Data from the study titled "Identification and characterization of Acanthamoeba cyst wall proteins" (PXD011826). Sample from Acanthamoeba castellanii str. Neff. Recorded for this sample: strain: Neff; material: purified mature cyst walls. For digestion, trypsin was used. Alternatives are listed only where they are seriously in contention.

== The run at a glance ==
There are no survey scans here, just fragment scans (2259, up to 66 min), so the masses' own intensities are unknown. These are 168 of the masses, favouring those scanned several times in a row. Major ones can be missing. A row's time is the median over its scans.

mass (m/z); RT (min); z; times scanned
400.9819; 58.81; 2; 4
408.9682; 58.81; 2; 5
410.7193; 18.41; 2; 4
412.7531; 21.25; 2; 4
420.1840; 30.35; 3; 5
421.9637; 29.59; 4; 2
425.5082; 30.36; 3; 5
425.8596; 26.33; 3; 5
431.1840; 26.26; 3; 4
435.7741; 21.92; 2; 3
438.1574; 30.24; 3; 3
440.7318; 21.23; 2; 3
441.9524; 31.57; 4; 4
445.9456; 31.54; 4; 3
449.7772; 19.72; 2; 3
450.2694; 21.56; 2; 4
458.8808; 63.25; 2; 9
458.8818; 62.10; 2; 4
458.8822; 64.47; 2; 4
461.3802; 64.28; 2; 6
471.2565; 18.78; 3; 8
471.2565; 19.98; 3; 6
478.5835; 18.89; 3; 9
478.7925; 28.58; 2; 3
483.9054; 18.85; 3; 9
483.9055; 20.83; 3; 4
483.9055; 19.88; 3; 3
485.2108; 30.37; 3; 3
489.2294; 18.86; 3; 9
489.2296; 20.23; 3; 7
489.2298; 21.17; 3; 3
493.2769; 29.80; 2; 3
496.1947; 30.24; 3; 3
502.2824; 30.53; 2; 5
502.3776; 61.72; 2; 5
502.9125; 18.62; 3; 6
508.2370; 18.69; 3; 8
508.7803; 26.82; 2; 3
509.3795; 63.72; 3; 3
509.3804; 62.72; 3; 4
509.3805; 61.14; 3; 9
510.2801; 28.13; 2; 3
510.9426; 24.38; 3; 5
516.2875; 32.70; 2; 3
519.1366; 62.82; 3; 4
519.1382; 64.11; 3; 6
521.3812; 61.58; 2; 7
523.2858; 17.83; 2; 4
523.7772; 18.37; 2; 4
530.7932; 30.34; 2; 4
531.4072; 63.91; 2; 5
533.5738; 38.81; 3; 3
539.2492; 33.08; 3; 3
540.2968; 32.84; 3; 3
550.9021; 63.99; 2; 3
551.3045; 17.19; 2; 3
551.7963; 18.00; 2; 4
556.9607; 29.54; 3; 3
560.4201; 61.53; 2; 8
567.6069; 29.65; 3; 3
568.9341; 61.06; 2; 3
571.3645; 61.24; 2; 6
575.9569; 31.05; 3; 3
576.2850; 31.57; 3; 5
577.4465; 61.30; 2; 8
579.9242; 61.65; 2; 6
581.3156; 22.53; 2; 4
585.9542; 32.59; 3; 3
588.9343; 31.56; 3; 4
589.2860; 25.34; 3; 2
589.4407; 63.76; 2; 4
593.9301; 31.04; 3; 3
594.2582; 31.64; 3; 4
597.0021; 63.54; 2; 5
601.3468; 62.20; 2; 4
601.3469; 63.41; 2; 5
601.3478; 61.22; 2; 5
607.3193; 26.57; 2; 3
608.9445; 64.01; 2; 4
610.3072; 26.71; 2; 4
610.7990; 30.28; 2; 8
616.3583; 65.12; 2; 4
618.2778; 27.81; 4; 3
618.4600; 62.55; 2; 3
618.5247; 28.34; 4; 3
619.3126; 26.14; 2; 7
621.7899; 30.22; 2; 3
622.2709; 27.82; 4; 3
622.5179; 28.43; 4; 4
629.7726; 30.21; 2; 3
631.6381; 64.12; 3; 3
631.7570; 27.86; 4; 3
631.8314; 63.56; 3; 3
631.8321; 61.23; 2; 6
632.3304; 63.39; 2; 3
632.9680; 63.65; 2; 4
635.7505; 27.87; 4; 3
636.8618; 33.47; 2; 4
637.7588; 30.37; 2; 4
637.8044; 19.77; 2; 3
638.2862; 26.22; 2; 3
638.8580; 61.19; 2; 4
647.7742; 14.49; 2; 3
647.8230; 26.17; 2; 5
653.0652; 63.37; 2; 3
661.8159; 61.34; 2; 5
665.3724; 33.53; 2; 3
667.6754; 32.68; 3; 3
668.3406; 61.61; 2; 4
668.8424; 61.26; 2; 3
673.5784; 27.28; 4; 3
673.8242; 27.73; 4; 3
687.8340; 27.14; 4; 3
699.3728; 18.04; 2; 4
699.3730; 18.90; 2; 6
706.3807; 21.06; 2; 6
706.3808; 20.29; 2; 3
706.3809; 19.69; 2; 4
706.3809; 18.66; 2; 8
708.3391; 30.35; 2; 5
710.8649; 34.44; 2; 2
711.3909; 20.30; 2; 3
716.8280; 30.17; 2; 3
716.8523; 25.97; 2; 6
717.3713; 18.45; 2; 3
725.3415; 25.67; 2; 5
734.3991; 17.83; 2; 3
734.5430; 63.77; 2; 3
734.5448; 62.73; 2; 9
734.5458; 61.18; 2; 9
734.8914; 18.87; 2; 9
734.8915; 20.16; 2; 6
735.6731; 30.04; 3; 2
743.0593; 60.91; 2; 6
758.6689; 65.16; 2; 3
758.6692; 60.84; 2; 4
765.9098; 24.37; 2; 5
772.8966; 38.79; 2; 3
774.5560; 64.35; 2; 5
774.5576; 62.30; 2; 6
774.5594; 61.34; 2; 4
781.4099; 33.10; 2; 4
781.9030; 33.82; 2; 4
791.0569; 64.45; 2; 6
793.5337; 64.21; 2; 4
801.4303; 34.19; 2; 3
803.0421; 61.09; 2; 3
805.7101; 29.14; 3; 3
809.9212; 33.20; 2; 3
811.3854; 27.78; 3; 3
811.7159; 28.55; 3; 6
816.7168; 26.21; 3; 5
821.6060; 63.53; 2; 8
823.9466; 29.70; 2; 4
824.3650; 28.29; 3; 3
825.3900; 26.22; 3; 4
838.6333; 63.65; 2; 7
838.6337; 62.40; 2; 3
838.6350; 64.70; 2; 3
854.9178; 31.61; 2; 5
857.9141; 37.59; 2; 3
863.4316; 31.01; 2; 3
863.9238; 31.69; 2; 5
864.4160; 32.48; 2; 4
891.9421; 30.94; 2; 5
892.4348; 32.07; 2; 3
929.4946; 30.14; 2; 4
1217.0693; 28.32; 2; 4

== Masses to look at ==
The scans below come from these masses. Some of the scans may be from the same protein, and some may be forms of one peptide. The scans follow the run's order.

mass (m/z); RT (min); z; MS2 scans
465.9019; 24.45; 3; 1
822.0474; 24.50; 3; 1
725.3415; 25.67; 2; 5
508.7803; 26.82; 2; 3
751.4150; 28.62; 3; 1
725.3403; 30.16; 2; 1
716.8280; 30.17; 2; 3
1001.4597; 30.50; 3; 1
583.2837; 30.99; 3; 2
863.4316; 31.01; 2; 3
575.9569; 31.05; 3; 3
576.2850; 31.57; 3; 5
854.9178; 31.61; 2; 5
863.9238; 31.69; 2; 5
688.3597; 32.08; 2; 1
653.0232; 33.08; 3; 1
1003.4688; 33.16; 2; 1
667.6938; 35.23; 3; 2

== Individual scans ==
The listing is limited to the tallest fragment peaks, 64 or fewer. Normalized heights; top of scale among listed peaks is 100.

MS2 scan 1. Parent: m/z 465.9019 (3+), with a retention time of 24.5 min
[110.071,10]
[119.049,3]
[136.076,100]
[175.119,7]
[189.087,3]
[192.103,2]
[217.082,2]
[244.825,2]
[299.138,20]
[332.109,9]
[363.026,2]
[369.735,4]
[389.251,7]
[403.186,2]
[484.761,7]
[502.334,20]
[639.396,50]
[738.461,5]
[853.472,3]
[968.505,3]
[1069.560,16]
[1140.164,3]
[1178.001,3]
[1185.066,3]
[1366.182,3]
Interpreted peaks:
* 110.071 = imm. H
* 136.076 = imm. Y
* 175.119 = y1
* 189.087 = internal TD-CO
* 217.082 = internal TD
* 299.138 = a2
* 332.109 = internal TDD
* 369.735 = y6 2+
* 389.251 = y3
* 484.761 = y8 2+
* 502.334 = y4
* 639.396 = y5
* 738.461 = y6
* 968.505 = y8
* 1069.560 = y9
Proposed peptide: YYTDDVHLTIR (99%)
Source protein: Zinc finger protein (ACA1_066070, L8H071)

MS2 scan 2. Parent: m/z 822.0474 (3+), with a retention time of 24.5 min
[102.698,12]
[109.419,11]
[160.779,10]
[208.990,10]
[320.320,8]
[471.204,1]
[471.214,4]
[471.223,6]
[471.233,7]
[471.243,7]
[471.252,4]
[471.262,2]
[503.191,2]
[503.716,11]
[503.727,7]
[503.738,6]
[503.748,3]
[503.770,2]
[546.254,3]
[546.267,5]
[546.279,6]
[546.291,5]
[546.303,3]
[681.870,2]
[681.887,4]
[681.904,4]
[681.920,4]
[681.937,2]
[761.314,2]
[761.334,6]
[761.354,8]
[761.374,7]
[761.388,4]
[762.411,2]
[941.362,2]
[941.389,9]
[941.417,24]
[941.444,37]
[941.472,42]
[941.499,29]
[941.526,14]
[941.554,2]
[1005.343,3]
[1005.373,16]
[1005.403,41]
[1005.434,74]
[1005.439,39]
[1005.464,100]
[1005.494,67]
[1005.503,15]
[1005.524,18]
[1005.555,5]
Interpreted peaks: none made
Proposed peptide: no reliable match

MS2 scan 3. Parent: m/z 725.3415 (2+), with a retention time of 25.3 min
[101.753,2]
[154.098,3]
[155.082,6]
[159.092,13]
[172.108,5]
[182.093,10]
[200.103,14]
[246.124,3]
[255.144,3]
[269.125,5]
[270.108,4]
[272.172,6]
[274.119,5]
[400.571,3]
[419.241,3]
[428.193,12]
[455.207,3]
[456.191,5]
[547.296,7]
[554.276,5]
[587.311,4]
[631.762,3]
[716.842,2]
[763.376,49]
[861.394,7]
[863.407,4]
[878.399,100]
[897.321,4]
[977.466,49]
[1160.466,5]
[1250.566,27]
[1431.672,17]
Interpreted peaks:
* 159.092 = imm. W
* 172.108 = a2
* 182.093 = b2-H2O
* 200.103 = b2
* 246.124 = internal SW-CO
* 255.144 = y2-NH3
* 269.125 = b3-H2O
* 270.108 = b3-NH3
* 272.172 = y2
* 274.119 = internal SW
* 419.241 = y3
* 455.207 = b4-H2O
* 456.191 = b4-NH3
* 547.296 = y4
* 554.276 = b5-H2O
* 763.376 = y6
* 878.399 = y7
* 977.466 = y8
* 1250.566 = y10
Proposed peptide: QASWVDSEQFPR (99%)
Source protein: Carbohydrate binding domain cbm49 protein (ACA1_377670, L8GSU2)

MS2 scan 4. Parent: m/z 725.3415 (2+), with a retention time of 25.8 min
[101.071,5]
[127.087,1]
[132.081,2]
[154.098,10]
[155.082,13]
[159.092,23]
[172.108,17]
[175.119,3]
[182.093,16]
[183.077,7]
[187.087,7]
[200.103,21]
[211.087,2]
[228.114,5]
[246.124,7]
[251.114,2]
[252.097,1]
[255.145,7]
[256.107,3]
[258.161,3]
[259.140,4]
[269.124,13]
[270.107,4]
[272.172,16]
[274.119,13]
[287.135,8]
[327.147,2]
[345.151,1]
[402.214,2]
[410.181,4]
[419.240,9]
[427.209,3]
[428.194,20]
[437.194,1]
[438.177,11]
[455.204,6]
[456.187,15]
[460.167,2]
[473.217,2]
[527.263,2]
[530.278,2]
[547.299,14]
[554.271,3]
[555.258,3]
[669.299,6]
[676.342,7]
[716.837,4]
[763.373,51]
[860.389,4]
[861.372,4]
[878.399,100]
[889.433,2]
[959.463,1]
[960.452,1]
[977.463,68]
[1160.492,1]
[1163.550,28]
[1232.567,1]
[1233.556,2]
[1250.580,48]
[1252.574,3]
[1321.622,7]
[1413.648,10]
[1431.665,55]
The same precursor as scan 3. Shared peaks include scan 3's b2, y2, y3, y4, y6, y7, y8 and y10.
Interpreted peaks:
* 101.071 = a1
* 159.092 = imm. W
* 172.108 = a2
* 175.119 = y1
* 182.093 = b2-H2O
* 183.077 = b2-NH3
* 200.103 = b2
* 246.124 = internal SW-CO
* 255.145 = y2-NH3
* 256.107 = internal SW-H2O
* 259.140 = a3
* 269.124 = b3-H2O
* 270.107 = b3-NH3
* 272.172 = y2
* 274.119 = internal SW
* 287.135 = b3
* 402.214 = y3-NH3
* 419.240 = y3
* 455.204 = b4-H2O
* 456.187 = b4-NH3
* 460.167 = internal DSEQ
* 473.217 = b4
* 530.278 = y4-NH3
* 547.299 = y4
* 554.271 = b5-H2O
* 555.258 = b5-NH3
* 669.299 = b6-H2O
* 676.342 = y5
* 763.373 = y6
* 860.389 = y7-H2O
* 861.372 = y7-NH3
* 878.399 = y7
* 959.463 = y8-H2O
* 977.463 = y8
* 1160.492 = b10-H2O
* 1163.550 = y9
* 1232.567 = y10-H2O
* 1233.556 = y10-NH3
* 1250.580 = y10
* 1321.622 = y11
Proposed peptide: QASWVDSEQFPR (99%)
Source protein: Carbohydrate binding domain cbm49 protein (ACA1_377670, L8GSU2)

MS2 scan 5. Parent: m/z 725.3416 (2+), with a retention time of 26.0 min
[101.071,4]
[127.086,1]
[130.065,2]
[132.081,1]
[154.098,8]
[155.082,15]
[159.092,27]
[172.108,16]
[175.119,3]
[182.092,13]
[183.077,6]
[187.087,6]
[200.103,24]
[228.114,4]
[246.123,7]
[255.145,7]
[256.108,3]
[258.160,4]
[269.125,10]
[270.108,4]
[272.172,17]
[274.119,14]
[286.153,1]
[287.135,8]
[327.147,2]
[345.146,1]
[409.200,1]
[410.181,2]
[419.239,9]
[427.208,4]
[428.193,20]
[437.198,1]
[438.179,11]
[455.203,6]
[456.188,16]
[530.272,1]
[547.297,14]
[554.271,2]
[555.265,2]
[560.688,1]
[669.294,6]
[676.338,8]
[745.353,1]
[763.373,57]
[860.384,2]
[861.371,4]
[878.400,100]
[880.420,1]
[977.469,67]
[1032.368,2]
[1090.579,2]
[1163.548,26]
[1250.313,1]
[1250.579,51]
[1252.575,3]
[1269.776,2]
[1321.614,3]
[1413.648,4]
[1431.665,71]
Same precursor as scan 3. Recurring here: that scan's b2, y2, y3, y4, y6, y7, y8 and y10.
Interpreted peaks:
* 101.071 = a1
* 159.092 = imm. W
* 172.108 = a2
* 175.119 = y1
* 182.092 = b2-H2O
* 183.077 = b2-NH3
* 200.103 = b2
* 246.123 = internal SW-CO
* 255.145 = y2-NH3
* 256.108 = internal SW-H2O
* 258.160 = internal WV-CO
* 269.125 = b3-H2O
* 270.108 = b3-NH3
* 272.172 = y2
* 274.119 = internal SW
* 286.153 = internal WV
* 287.135 = b3
* 419.239 = y3
* 455.203 = b4-H2O
* 456.188 = b4-NH3
* 530.272 = y4-NH3
* 547.297 = y4
* 554.271 = b5-H2O
* 669.294 = b6-H2O
* 676.338 = y5
* 763.373 = y6
* 860.384 = y7-H2O
* 861.371 = y7-NH3
* 878.400 = y7
* 977.469 = y8
* 1163.548 = y9
* 1250.579 = y10
* 1321.614 = y11
Proposed peptide: QASWVDSEQFPR (99%)
Source protein: Carbohydrate binding domain cbm49 protein (ACA1_377670, L8GSU2)

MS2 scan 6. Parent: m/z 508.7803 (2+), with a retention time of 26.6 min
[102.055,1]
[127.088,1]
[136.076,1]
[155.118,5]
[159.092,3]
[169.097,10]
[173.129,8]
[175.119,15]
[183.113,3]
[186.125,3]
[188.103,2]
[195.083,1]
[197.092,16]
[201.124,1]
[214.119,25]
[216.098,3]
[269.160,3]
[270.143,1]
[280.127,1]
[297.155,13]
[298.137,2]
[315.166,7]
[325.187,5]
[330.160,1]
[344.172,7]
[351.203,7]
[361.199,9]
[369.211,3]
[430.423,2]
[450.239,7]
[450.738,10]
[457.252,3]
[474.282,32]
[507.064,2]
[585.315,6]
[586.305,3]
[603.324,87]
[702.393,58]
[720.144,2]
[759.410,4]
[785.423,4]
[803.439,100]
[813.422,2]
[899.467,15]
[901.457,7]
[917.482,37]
Interpreted peaks:
* 102.055 = imm. E
* 159.092 = imm. W
* 173.129 = internal TV-CO
* 175.119 = y1
* 183.113 = internal TV-H2O
* 186.125 = a2
* 188.103 = internal NT-CO
* 197.092 = b2-NH3
* 201.124 = internal TV
* 214.119 = b2
* 216.098 = internal NT
* 297.155 = b3-H2O
* 298.137 = b3-NH3
* 315.166 = b3
* 344.172 = y2-NH3
* 361.199 = y2
* 450.239 = y7-H2O 2+
* 457.252 = y3-NH3
* 474.282 = y3
* 585.315 = y4-H2O
* 603.324 = y4
* 702.393 = y5
* 785.423 = y6-H2O
* 803.439 = y6
* 899.467 = y7-H2O
* 917.482 = y7
Proposed peptide: VNTVELWR (99%)
Source protein: Multicopper oxidase, type 2 (ACA1_008840, L8GLX6)

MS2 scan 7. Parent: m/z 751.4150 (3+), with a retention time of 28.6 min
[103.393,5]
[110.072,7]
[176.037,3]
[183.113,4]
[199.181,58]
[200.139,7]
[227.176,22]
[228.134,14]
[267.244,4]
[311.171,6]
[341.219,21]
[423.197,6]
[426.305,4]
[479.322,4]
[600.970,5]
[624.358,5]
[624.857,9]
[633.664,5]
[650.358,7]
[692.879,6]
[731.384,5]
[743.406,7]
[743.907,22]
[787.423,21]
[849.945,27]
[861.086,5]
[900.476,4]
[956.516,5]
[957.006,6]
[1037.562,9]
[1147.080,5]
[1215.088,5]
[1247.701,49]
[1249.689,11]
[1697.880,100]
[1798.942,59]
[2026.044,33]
Interpreted peaks:
* 110.072 = imm. H
* 199.181 = a2
* 200.139 = internal IN-CO
* 227.176 = b2
* 228.134 = internal IN
* 341.219 = b3
* 624.358 = y10 2+
* 650.358 = y5
* 692.879 = y11 2+
* 743.406 = y12 2+
* 787.423 = y6
* 956.516 = y16 2+
* 957.006 = b17-H2O 2+
* 1037.562 = y8
* 1247.701 = y10
* 1697.880 = y14
* 1798.942 = y15
* 2026.044 = y17
Proposed peptide: LINLTPDTHPIHLHLSQFR (99%)
Source protein: Multicopper oxidase, type 2 (ACA1_008840, L8GLX6)

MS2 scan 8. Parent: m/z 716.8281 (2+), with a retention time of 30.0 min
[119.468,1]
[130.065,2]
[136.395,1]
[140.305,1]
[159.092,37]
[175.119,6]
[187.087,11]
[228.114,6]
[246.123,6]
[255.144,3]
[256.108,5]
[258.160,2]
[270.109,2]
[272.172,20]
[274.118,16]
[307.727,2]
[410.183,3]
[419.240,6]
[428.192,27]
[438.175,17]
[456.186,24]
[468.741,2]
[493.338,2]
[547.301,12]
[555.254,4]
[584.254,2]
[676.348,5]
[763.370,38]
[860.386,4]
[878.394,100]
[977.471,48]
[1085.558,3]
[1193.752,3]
Relative to scan 3, this peptide measures about 17.03 Da lighter. Recurring here: that scan's y2, y3, y4, y6, y7 and y8.
Interpreted peaks:
* 159.092 = imm. W
* 175.119 = y1
* 246.123 = internal SW-CO
* 255.144 = y2-NH3
* 256.108 = internal SW-H2O
* 270.109 = b3
* 272.172 = y2
* 274.118 = internal SW
* 419.240 = y3
* 428.192 = a4
* 438.175 = b4-H2O
* 456.186 = b4
* 547.301 = y4
* 555.254 = b5
* 676.348 = y5
* 763.370 = y6
* 860.386 = y7-H2O
* 878.394 = y7
* 977.471 = y8
Proposed peptide: (-17.03)-QASWVDSEQFPR (99%)
Source protein: Carbohydrate binding domain cbm49 protein (ACA1_377670, L8GSU2)

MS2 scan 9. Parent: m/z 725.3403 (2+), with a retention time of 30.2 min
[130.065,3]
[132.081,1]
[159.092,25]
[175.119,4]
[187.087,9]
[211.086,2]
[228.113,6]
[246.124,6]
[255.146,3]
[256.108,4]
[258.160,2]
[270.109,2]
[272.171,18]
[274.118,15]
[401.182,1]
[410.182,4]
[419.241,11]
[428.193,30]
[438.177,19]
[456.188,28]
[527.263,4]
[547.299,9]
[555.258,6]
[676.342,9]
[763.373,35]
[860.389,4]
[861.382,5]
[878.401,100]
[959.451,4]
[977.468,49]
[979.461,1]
The same precursor as scan 3, but 5 min later. The peaks in common include scan 3's y2, y3, y4, y6, y7 and y8.
Interpreted peaks:
* 159.092 = imm. W
* 175.119 = y1
* 246.124 = internal SW-CO
* 255.146 = y2-NH3
* 256.108 = internal SW-H2O
* 270.109 = b3-NH3
* 272.171 = y2
* 274.118 = internal SW
* 401.182 = internal WVD
* 419.241 = y3
* 456.188 = b4-NH3
* 547.299 = y4
* 555.258 = b5-NH3
* 676.342 = y5
* 763.373 = y6
* 860.389 = y7-H2O
* 861.382 = y7-NH3
* 878.401 = y7
* 959.451 = y8-H2O
* 977.468 = y8
Proposed peptide: QASWVDSEQFPR (99%)
Source protein: Carbohydrate binding domain cbm49 protein (ACA1_377670, L8GSU2)

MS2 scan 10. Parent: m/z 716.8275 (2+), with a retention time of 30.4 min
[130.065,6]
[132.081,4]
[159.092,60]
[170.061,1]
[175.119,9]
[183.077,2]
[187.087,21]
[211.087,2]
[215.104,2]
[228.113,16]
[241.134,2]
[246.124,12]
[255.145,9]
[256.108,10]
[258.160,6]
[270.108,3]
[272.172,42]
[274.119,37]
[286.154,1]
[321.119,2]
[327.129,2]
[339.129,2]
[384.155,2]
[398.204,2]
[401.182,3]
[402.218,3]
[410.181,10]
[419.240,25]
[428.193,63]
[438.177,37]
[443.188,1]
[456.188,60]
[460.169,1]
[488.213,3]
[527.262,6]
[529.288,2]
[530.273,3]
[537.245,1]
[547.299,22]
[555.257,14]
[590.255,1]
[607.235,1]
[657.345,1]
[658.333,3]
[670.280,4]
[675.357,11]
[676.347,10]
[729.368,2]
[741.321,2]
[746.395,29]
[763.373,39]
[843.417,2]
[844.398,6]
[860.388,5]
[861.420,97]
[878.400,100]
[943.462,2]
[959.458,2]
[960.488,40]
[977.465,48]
Same precursor as scan 8 and at about the same time. The peaks in common include scan 8's y1, y2, y3, y4, y5, y6, y7 and y8.
Interpreted peaks:
* 159.092 = imm. W
* 175.119 = y1
* 183.077 = b2
* 215.104 = internal VD
* 246.124 = internal SW-CO
* 255.145 = y2-NH3
* 256.108 = internal SW-H2O
* 258.160 = internal WV-CO
* 270.108 = b3
* 272.172 = y2
* 274.119 = internal SW
* 286.154 = internal WV
* 401.182 = internal WVD
* 402.218 = y3-NH3
* 419.240 = y3
* 428.193 = a4
* 438.177 = b4-H2O
* 456.188 = b4
* 460.169 = internal DSEQ
* 488.213 = internal SWVD
* 527.262 = a5
* 529.288 = y4-H2O
* 530.273 = y4-NH3
* 537.245 = b5-H2O
* 547.299 = y4
* 555.257 = b5
* 658.333 = y5-H2O
* 670.280 = b6
* 676.347 = y5
* 763.373 = y6
* 860.388 = y7-H2O
* 878.400 = y7
* 959.458 = y8-H2O
* 977.465 = y8
Proposed peptide: (-17.03)-QASWVDSEQFPR (99%)
Source protein: Carbohydrate binding domain cbm49 protein (ACA1_377670, L8GSU2)

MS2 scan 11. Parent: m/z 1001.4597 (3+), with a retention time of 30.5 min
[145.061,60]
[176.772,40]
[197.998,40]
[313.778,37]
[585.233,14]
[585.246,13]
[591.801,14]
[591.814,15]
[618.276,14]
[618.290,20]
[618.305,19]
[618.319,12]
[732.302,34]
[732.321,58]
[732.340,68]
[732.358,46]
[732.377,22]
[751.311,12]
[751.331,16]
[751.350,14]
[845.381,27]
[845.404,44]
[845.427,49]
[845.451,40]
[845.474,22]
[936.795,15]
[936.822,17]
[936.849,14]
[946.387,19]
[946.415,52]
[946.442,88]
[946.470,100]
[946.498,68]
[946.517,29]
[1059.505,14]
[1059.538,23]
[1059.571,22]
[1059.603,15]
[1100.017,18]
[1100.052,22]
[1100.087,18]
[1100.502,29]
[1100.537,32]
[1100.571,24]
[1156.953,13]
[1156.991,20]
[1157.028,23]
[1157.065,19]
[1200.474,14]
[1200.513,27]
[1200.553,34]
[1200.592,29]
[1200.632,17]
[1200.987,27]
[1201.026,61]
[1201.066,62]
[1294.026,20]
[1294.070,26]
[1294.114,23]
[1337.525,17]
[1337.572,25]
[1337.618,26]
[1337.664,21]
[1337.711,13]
Interpreted peaks:
* 145.061 = b2
* 585.246 = b7-H2O
* 618.290 = y6
* 732.340 = y7
* 845.427 = y8
* 946.470 = y9
* 1059.538 = y10
* 1157.028 = y20 2+
* 1200.553 = y21 2+
* 1337.664 = y12
Proposed peptide: SGAGGSWSDNSN(+0.98)RFQIYDITLNNNGASR (45%); alternatively SGAGGSWSDN(+0.98)SNRFQIYDITLNNNGASR (30%); alternatively SGAGGSWSDNSNRFQ(+0.98)IYDITLNNNGASR (15%)
Source protein: Carbohydrate binding domain cbm49 protein (ACA1_377670, L8GSU2)

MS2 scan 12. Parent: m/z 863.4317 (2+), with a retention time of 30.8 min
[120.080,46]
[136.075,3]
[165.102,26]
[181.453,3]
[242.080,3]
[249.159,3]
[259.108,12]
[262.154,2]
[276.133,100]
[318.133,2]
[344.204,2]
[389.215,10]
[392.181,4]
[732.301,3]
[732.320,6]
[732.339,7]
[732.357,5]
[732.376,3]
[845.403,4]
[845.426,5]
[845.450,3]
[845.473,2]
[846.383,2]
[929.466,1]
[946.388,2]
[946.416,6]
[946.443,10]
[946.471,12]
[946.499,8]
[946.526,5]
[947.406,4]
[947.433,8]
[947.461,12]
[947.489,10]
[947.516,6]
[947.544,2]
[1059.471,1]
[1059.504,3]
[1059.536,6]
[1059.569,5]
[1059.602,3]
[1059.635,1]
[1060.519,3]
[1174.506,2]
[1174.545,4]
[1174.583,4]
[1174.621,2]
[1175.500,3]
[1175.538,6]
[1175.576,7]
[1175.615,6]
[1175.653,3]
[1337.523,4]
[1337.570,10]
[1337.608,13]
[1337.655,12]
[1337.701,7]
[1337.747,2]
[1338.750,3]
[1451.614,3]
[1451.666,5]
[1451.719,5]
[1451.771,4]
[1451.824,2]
Interpreted peaks:
* 120.080 = imm. F
* 136.075 = imm. Y
* 259.108 = b2-NH3
* 262.154 = y2
* 276.133 = b2
* 389.215 = b3
* 392.181 = internal IYD
* 732.339 = y7
* 845.426 = y8
* 946.471 = y9
* 1059.569 = y10
* 1174.583 = y11
* 1337.655 = y12
Proposed peptide: FQIYDITLNNNGASR (99%)
Source protein: Carbohydrate binding domain cbm49 protein (ACA1_377670, L8GSU2)

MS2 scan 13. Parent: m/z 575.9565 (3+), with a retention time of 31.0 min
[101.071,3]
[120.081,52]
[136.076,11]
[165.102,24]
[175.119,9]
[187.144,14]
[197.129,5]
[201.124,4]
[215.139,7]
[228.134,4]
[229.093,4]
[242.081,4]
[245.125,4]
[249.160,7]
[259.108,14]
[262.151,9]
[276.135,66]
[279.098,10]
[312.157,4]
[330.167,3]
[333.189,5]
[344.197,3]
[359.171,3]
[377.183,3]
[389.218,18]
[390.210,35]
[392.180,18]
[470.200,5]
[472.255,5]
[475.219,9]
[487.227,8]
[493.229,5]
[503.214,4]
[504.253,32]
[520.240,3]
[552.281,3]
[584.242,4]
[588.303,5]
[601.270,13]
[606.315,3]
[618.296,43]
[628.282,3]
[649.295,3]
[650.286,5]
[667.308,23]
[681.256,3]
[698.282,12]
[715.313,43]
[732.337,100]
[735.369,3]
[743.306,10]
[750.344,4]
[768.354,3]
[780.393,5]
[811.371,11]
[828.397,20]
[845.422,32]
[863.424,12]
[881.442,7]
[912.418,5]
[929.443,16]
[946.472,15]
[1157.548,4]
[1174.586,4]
Same neutral mass as scan 12, in a different charge state and at about the same time. Recurring here: scan 12's b2, b3, y2, y7, y8, y9 and y11.
Interpreted peaks:
* 101.071 = imm. Q
* 120.081 = imm. F
* 136.076 = imm. Y
* 175.119 = y1
* 187.144 = internal IT-CO
* 197.129 = internal IT-H2O
* 215.139 = internal IT
* 228.134 = internal LN
* 229.093 = internal NN
* 245.125 = y2-NH3
* 259.108 = b2-NH3
* 262.151 = y2
* 276.135 = b2
* 279.098 = internal YD
* 312.157 = internal DIT-H2O
* 330.167 = internal DIT
* 333.189 = y3
* 389.218 = b3
* 390.210 = y4
* 392.180 = internal IYD
* 487.227 = y5-NH3
* 493.229 = internal YDIT
* 504.253 = y5
* 520.240 = internal QIYD
* 552.281 = b4
* 601.270 = y6-NH3
* 618.296 = y6
* 649.295 = b5-H2O
* 650.286 = b5-NH3
* 667.308 = b5
* 715.313 = y7-NH3
* 732.337 = y7
* 780.393 = b6
* 828.397 = y8-NH3
* 845.422 = y8
* 863.424 = b7-H2O
* 881.442 = b7
* 929.443 = y9-NH3
* 946.472 = y9
* 1157.548 = y11-NH3
* 1174.586 = y11
Proposed peptide: FQIYDITLNNNGASR (99%)
Source protein: Carbohydrate binding domain cbm49 protein (ACA1_377670, L8GSU2)

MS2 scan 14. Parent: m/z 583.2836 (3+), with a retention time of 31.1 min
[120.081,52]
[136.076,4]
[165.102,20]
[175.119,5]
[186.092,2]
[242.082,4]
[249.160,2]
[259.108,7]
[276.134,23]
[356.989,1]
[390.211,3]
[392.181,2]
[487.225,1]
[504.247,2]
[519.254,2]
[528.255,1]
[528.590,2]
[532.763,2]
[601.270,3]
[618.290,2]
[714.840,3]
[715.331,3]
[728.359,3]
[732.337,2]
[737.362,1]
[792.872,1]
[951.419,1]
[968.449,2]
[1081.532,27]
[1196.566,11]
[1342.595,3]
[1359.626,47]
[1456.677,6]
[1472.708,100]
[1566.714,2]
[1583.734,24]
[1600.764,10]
Interpreted peaks: none made
Proposed peptide: none found

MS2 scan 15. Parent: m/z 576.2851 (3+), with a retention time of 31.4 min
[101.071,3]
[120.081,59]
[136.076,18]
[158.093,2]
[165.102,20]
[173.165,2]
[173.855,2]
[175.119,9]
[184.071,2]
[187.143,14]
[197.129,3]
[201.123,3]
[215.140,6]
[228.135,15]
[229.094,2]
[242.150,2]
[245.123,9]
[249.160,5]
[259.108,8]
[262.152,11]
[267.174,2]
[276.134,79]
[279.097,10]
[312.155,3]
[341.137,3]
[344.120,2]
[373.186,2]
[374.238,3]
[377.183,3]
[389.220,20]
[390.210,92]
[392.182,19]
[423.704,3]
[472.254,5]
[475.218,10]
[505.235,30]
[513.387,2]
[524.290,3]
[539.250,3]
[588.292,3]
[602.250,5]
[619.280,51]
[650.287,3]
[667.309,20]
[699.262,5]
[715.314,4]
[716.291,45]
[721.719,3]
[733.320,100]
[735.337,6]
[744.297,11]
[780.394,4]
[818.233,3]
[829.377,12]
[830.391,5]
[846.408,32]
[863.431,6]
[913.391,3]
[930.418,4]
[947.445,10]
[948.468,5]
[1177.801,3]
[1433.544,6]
Against scan 12, this peptide measures about 0.98 Da heavier. The peaks in common include scan 12's b2, b3 and y2. Moved by the same mass: that scan's y7 to 733.320, y8 to 846.408, y9 to 947.445.
Interpreted peaks:
* 101.071 = imm. Q
* 120.081 = imm. F
* 136.076 = imm. Y
* 158.093 = y1-NH3
* 175.119 = y1
* 187.143 = internal IT-CO
* 197.129 = internal IT-H2O
* 215.140 = internal IT
* 228.135 = internal LN
* 229.094 = internal NN
* 242.150 = internal QI
* 245.123 = y2-NH3
* 259.108 = b2-NH3
* 262.152 = y2
* 276.134 = b2
* 279.097 = internal YD
* 344.120 = internal NNN(+0.98)
* 373.186 = y4-NH3
* 389.220 = b3
* 390.210 = y4
* 392.182 = internal IYD
* 423.704 = y8 2+
* 505.235 = y5
* 588.292 = y11 2+
* 602.250 = y6-NH3
* 619.280 = y6
* 650.287 = b5-NH3
* 667.309 = b5
* 715.314 = y7-H2O
* 716.291 = y7-NH3
* 733.320 = y7
* 780.394 = b6
* 829.377 = y8-NH3
* 846.408 = y8
* 863.431 = b7-H2O
* 947.445 = y9
Proposed peptide: FQIYDITLNNN(+0.98)GASR (99%)
Source protein: Carbohydrate binding domain cbm49 protein (ACA1_377670, L8GSU2)

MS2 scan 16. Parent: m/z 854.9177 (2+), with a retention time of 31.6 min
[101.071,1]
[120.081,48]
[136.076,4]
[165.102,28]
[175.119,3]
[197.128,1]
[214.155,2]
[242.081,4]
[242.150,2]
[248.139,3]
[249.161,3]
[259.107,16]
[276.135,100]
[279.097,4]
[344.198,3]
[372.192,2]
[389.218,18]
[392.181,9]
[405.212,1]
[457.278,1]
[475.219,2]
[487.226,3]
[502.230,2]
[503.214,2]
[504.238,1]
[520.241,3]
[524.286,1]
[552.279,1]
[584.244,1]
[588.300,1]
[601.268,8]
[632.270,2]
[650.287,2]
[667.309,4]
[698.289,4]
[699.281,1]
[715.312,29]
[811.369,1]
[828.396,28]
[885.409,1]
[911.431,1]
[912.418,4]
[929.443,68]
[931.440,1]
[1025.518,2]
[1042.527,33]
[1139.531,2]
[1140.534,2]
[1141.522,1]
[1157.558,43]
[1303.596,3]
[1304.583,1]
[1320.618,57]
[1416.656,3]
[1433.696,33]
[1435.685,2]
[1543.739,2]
Interpreted peaks:
* 101.071 = imm. Q
* 120.081 = imm. F
* 136.076 = imm. Y
* 175.119 = y1
* 214.155 = internal QI-CO
* 242.150 = internal QI
* 248.139 = a2
* 259.107 = b2-NH3
* 276.135 = b2
* 279.097 = internal YD
* 372.192 = b3-NH3
* 389.218 = b3
* 392.181 = internal IYD
* 405.212 = internal QIY
* 487.226 = y5
* 520.241 = internal QIYD
* 524.286 = a4
* 552.279 = b4
* 584.244 = y6-NH3
* 601.268 = y6
* 650.287 = b5-NH3
* 667.309 = b5
* 698.289 = y7-NH3
* 715.312 = y7
* 811.369 = y8-NH3
* 828.396 = y8
* 911.431 = y9-H2O
* 912.418 = y9-NH3
* 929.443 = y9
* 1042.527 = y10
* 1140.534 = y11-NH3
* 1157.558 = y11
* 1303.596 = y12-NH3
* 1320.618 = y12
* 1433.696 = y13
* 1543.739 = y14-H2O
Proposed peptide: FQIYDITLNNN(-17.03)GASR (45%); alternatively FQIYDITLNN(-17.03)NGASR (15%)
Positional isomers that this scan does not fully resolve.
Source protein: Carbohydrate binding domain cbm49 protein (ACA1_377670, L8GSU2), if the peptide is right

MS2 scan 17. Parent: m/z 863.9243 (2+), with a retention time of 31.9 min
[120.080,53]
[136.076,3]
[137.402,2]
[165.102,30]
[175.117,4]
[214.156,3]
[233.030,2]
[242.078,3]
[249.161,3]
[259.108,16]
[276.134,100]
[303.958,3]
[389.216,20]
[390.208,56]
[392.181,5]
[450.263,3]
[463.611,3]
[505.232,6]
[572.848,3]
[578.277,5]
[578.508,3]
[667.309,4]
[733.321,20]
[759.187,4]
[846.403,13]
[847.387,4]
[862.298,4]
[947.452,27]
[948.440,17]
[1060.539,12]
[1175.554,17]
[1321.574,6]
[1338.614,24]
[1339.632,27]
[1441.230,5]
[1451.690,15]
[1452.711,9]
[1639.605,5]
Same neutral mass as scan 15, in a different charge state and at about the same time. Recurring here: scan 15's b3, b5, y1, y4, y5, y7, y8 and y9.
Interpreted peaks:
* 120.080 = imm. F
* 136.076 = imm. Y
* 175.117 = y1
* 259.108 = b2-NH3
* 276.134 = b2
* 389.216 = b3
* 390.208 = y4
* 392.181 = internal IYD
* 505.232 = y5
* 667.309 = b5
* 733.321 = y7
* 846.403 = y8
* 947.452 = y9
* 1060.539 = y10
* 1175.554 = y11
* 1338.614 = y12
* 1451.690 = y13
Proposed peptide: FQIYDITLNNN(+0.98)GASR (99%)
Source protein: Carbohydrate binding domain cbm49 protein (ACA1_377670, L8GSU2)

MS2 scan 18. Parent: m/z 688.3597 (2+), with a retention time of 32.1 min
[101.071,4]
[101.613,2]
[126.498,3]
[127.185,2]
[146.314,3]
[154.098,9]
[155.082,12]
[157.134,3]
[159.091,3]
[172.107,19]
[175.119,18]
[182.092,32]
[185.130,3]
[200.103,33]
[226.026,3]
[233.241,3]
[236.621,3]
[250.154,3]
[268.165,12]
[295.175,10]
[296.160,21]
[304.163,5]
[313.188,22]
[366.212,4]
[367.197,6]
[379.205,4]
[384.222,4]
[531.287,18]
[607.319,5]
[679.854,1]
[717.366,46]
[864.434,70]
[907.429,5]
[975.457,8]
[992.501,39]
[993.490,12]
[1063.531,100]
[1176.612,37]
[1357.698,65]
Interpreted peaks:
* 101.071 = a1
* 157.134 = internal AI-CO
* 159.091 = imm. W
* 172.107 = a2
* 175.119 = y1
* 182.092 = b2-H2O
* 185.130 = internal AI
* 200.103 = b2
* 295.175 = b3-H2O
* 296.160 = b3-NH3
* 304.163 = y2
* 313.188 = b3
* 366.212 = b4-H2O
* 367.197 = b4-NH3
* 384.222 = b4
* 531.287 = y4
* 679.854 = prec-NH3 2+
* 717.366 = y5
* 864.434 = y6
* 975.457 = y7-NH3
* 992.501 = y7
* 1063.531 = y8
* 1176.612 = y9
Proposed peptide: QAIAQFWNLER (99%)
Source protein: Carbohydrate binding domain cbm49 protein (ACA1_377670, L8GSU2)

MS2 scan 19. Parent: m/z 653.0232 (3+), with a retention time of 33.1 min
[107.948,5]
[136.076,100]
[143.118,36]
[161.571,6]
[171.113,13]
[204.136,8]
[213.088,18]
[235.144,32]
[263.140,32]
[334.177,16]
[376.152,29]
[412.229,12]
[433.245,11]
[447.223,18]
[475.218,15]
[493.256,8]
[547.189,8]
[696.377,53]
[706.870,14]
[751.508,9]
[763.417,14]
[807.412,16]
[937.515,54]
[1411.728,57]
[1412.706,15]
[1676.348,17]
Interpreted peaks:
* 136.076 = imm. Y
* 143.118 = a2
* 171.113 = b2
* 204.136 = y2
* 213.088 = internal PD
* 235.144 = internal YV-CO
* 263.140 = internal YV
* 334.177 = b3
* 376.152 = internal PDY
* 412.229 = y4
* 433.245 = b4
* 475.218 = internal PDYV
* 696.377 = y8
* 807.412 = y9-NH3
* 937.515 = y10
* 1411.728 = y14
Proposed peptide: GLYVLPDYVLQGGGIHAGK (90%)
Source protein: Carbohydrate binding domain CBM49 domain containing protein (ACA1_252830, L8HAP9)

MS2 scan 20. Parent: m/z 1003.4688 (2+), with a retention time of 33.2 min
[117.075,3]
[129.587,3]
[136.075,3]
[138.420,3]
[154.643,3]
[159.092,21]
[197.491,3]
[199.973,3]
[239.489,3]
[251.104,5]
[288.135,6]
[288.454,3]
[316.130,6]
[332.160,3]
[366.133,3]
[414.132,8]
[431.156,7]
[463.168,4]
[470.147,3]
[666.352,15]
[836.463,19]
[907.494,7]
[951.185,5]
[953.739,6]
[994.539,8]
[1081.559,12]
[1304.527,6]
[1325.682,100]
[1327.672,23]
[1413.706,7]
Interpreted peaks:
* 136.075 = imm. Y
* 159.092 = imm. W
* 251.104 = internal YS
* 288.135 = a2
* 316.130 = b2
* 332.160 = internal SPF
* 431.156 = b3
* 666.352 = y5
* 836.463 = y7
* 907.494 = y8
* 994.539 = y9
* 1081.559 = y10
* 1325.682 = y12
Proposed peptide: WEDYSPFSSAGIYTNIR (99%)
Source protein: Kazaltype serine protease inhibitor domain containing protein (ACA1_291590, L8HLQ2)

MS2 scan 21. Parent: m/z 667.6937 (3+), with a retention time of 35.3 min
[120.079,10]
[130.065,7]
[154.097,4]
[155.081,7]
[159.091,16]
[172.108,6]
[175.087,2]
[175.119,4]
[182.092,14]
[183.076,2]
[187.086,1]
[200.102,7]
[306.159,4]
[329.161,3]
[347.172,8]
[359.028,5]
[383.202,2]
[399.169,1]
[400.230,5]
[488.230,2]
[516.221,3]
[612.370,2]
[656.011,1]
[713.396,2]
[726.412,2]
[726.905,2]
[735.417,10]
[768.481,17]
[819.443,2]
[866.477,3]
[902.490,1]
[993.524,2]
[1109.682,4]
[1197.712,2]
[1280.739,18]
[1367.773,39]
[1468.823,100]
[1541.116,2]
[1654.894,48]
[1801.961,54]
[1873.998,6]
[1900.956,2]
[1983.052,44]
Interpreted peaks:
* 120.079 = imm. F
* 159.091 = imm. W
* 172.108 = a2
* 175.119 = y1
* 182.092 = b2-H2O
* 183.076 = b2-NH3
* 200.102 = b2
* 329.161 = b3-H2O
* 347.172 = b3
* 383.202 = y3-NH3
* 400.230 = y3
* 516.221 = b4-NH3
* 612.370 = y10 2+
* 768.481 = y6
* 819.443 = y14-NH3 2+
* 866.477 = y7-NH3
* 1109.682 = y9
* 1280.739 = y11
* 1367.773 = y12
* 1468.823 = y13
* 1654.894 = y14
* 1801.961 = y15
Proposed peptide: QAFWTSGNLIDLVRPQR (99%)
Source protein: Kazaltype serine protease inhibitor domain containing protein (ACA1_291590, L8HLQ2)

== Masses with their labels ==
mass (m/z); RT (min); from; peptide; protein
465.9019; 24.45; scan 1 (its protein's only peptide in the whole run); YYTDDVHLTIR; Zinc finger protein (L8H071) (rests on one peptide)
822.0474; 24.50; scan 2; unknown; -
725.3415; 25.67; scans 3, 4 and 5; QASWVDSEQFPR; Carbohydrate binding domain cbm49 protein (L8GSU2)
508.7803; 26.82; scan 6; VNTVELWR; Multicopper oxidase, type 2 (L8GLX6)
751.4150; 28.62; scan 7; LINLTPDTHPIHLHLSQFR; Multicopper oxidase, type 2 (L8GLX6)
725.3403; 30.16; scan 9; QASWVDSEQFPR; Carbohydrate binding domain cbm49 protein (L8GSU2)
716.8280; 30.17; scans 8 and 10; (-17.03)-QASWVDSEQFPR; Carbohydrate binding domain cbm49 protein (L8GSU2)
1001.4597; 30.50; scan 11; SGAGGSWSDNSN(+0.98)RFQIYDITLNNNGASR (uncertain); Carbohydrate binding domain cbm49 protein (L8GSU2)
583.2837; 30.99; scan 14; unknown; -
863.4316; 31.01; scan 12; FQIYDITLNNNGASR; Carbohydrate binding domain cbm49 protein (L8GSU2)
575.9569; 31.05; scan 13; FQIYDITLNNNGASR; Carbohydrate binding domain cbm49 protein (L8GSU2)
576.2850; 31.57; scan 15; FQIYDITLNNN(+0.98)GASR; Carbohydrate binding domain cbm49 protein (L8GSU2)
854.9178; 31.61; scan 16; FQIYDITLNNN(-17.03)GASR (only a guess); Carbohydrate binding domain cbm49 protein (L8GSU2), if the peptide is right
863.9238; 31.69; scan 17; FQIYDITLNNN(+0.98)GASR; Carbohydrate binding domain cbm49 protein (L8GSU2)
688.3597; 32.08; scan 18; QAIAQFWNLER; Carbohydrate binding domain cbm49 protein (L8GSU2)
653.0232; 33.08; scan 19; GLYVLPDYVLQGGGIHAGK; Carbohydrate binding domain CBM49 domain containing protein (L8HAP9)
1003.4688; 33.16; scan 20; WEDYSPFSSAGIYTNIR; Kazaltype serine protease inhibitor domain containing protein (L8HLQ2)
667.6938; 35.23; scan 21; QAFWTSGNLIDLVRPQR; Kazaltype serine protease inhibitor domain containing protein (L8HLQ2)

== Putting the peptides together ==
- Scans 3, 4, 5, 8, 9, 10, 11, 12, 13, 15, 17 and 18: 4 peptides of Carbohydrate binding domain cbm49 protein (ACA1_377670, L8GSU2). These scans cover residues 32-43, 181-208 and 222-232 of its 280 residues. Scan 16 may belong here too.
- Scans 6 and 7: 2 peptides of Multicopper oxidase, type 2 (ACA1_008840, L8GLX6). These scans cover residues 146-172 of its 275 residues.
- Scans 20 and 21: 2 peptides of Kazaltype serine protease inhibitor domain containing protein (ACA1_291590, L8HLQ2). These scans cover residues 151-167 and 244-260 of its 285 residues.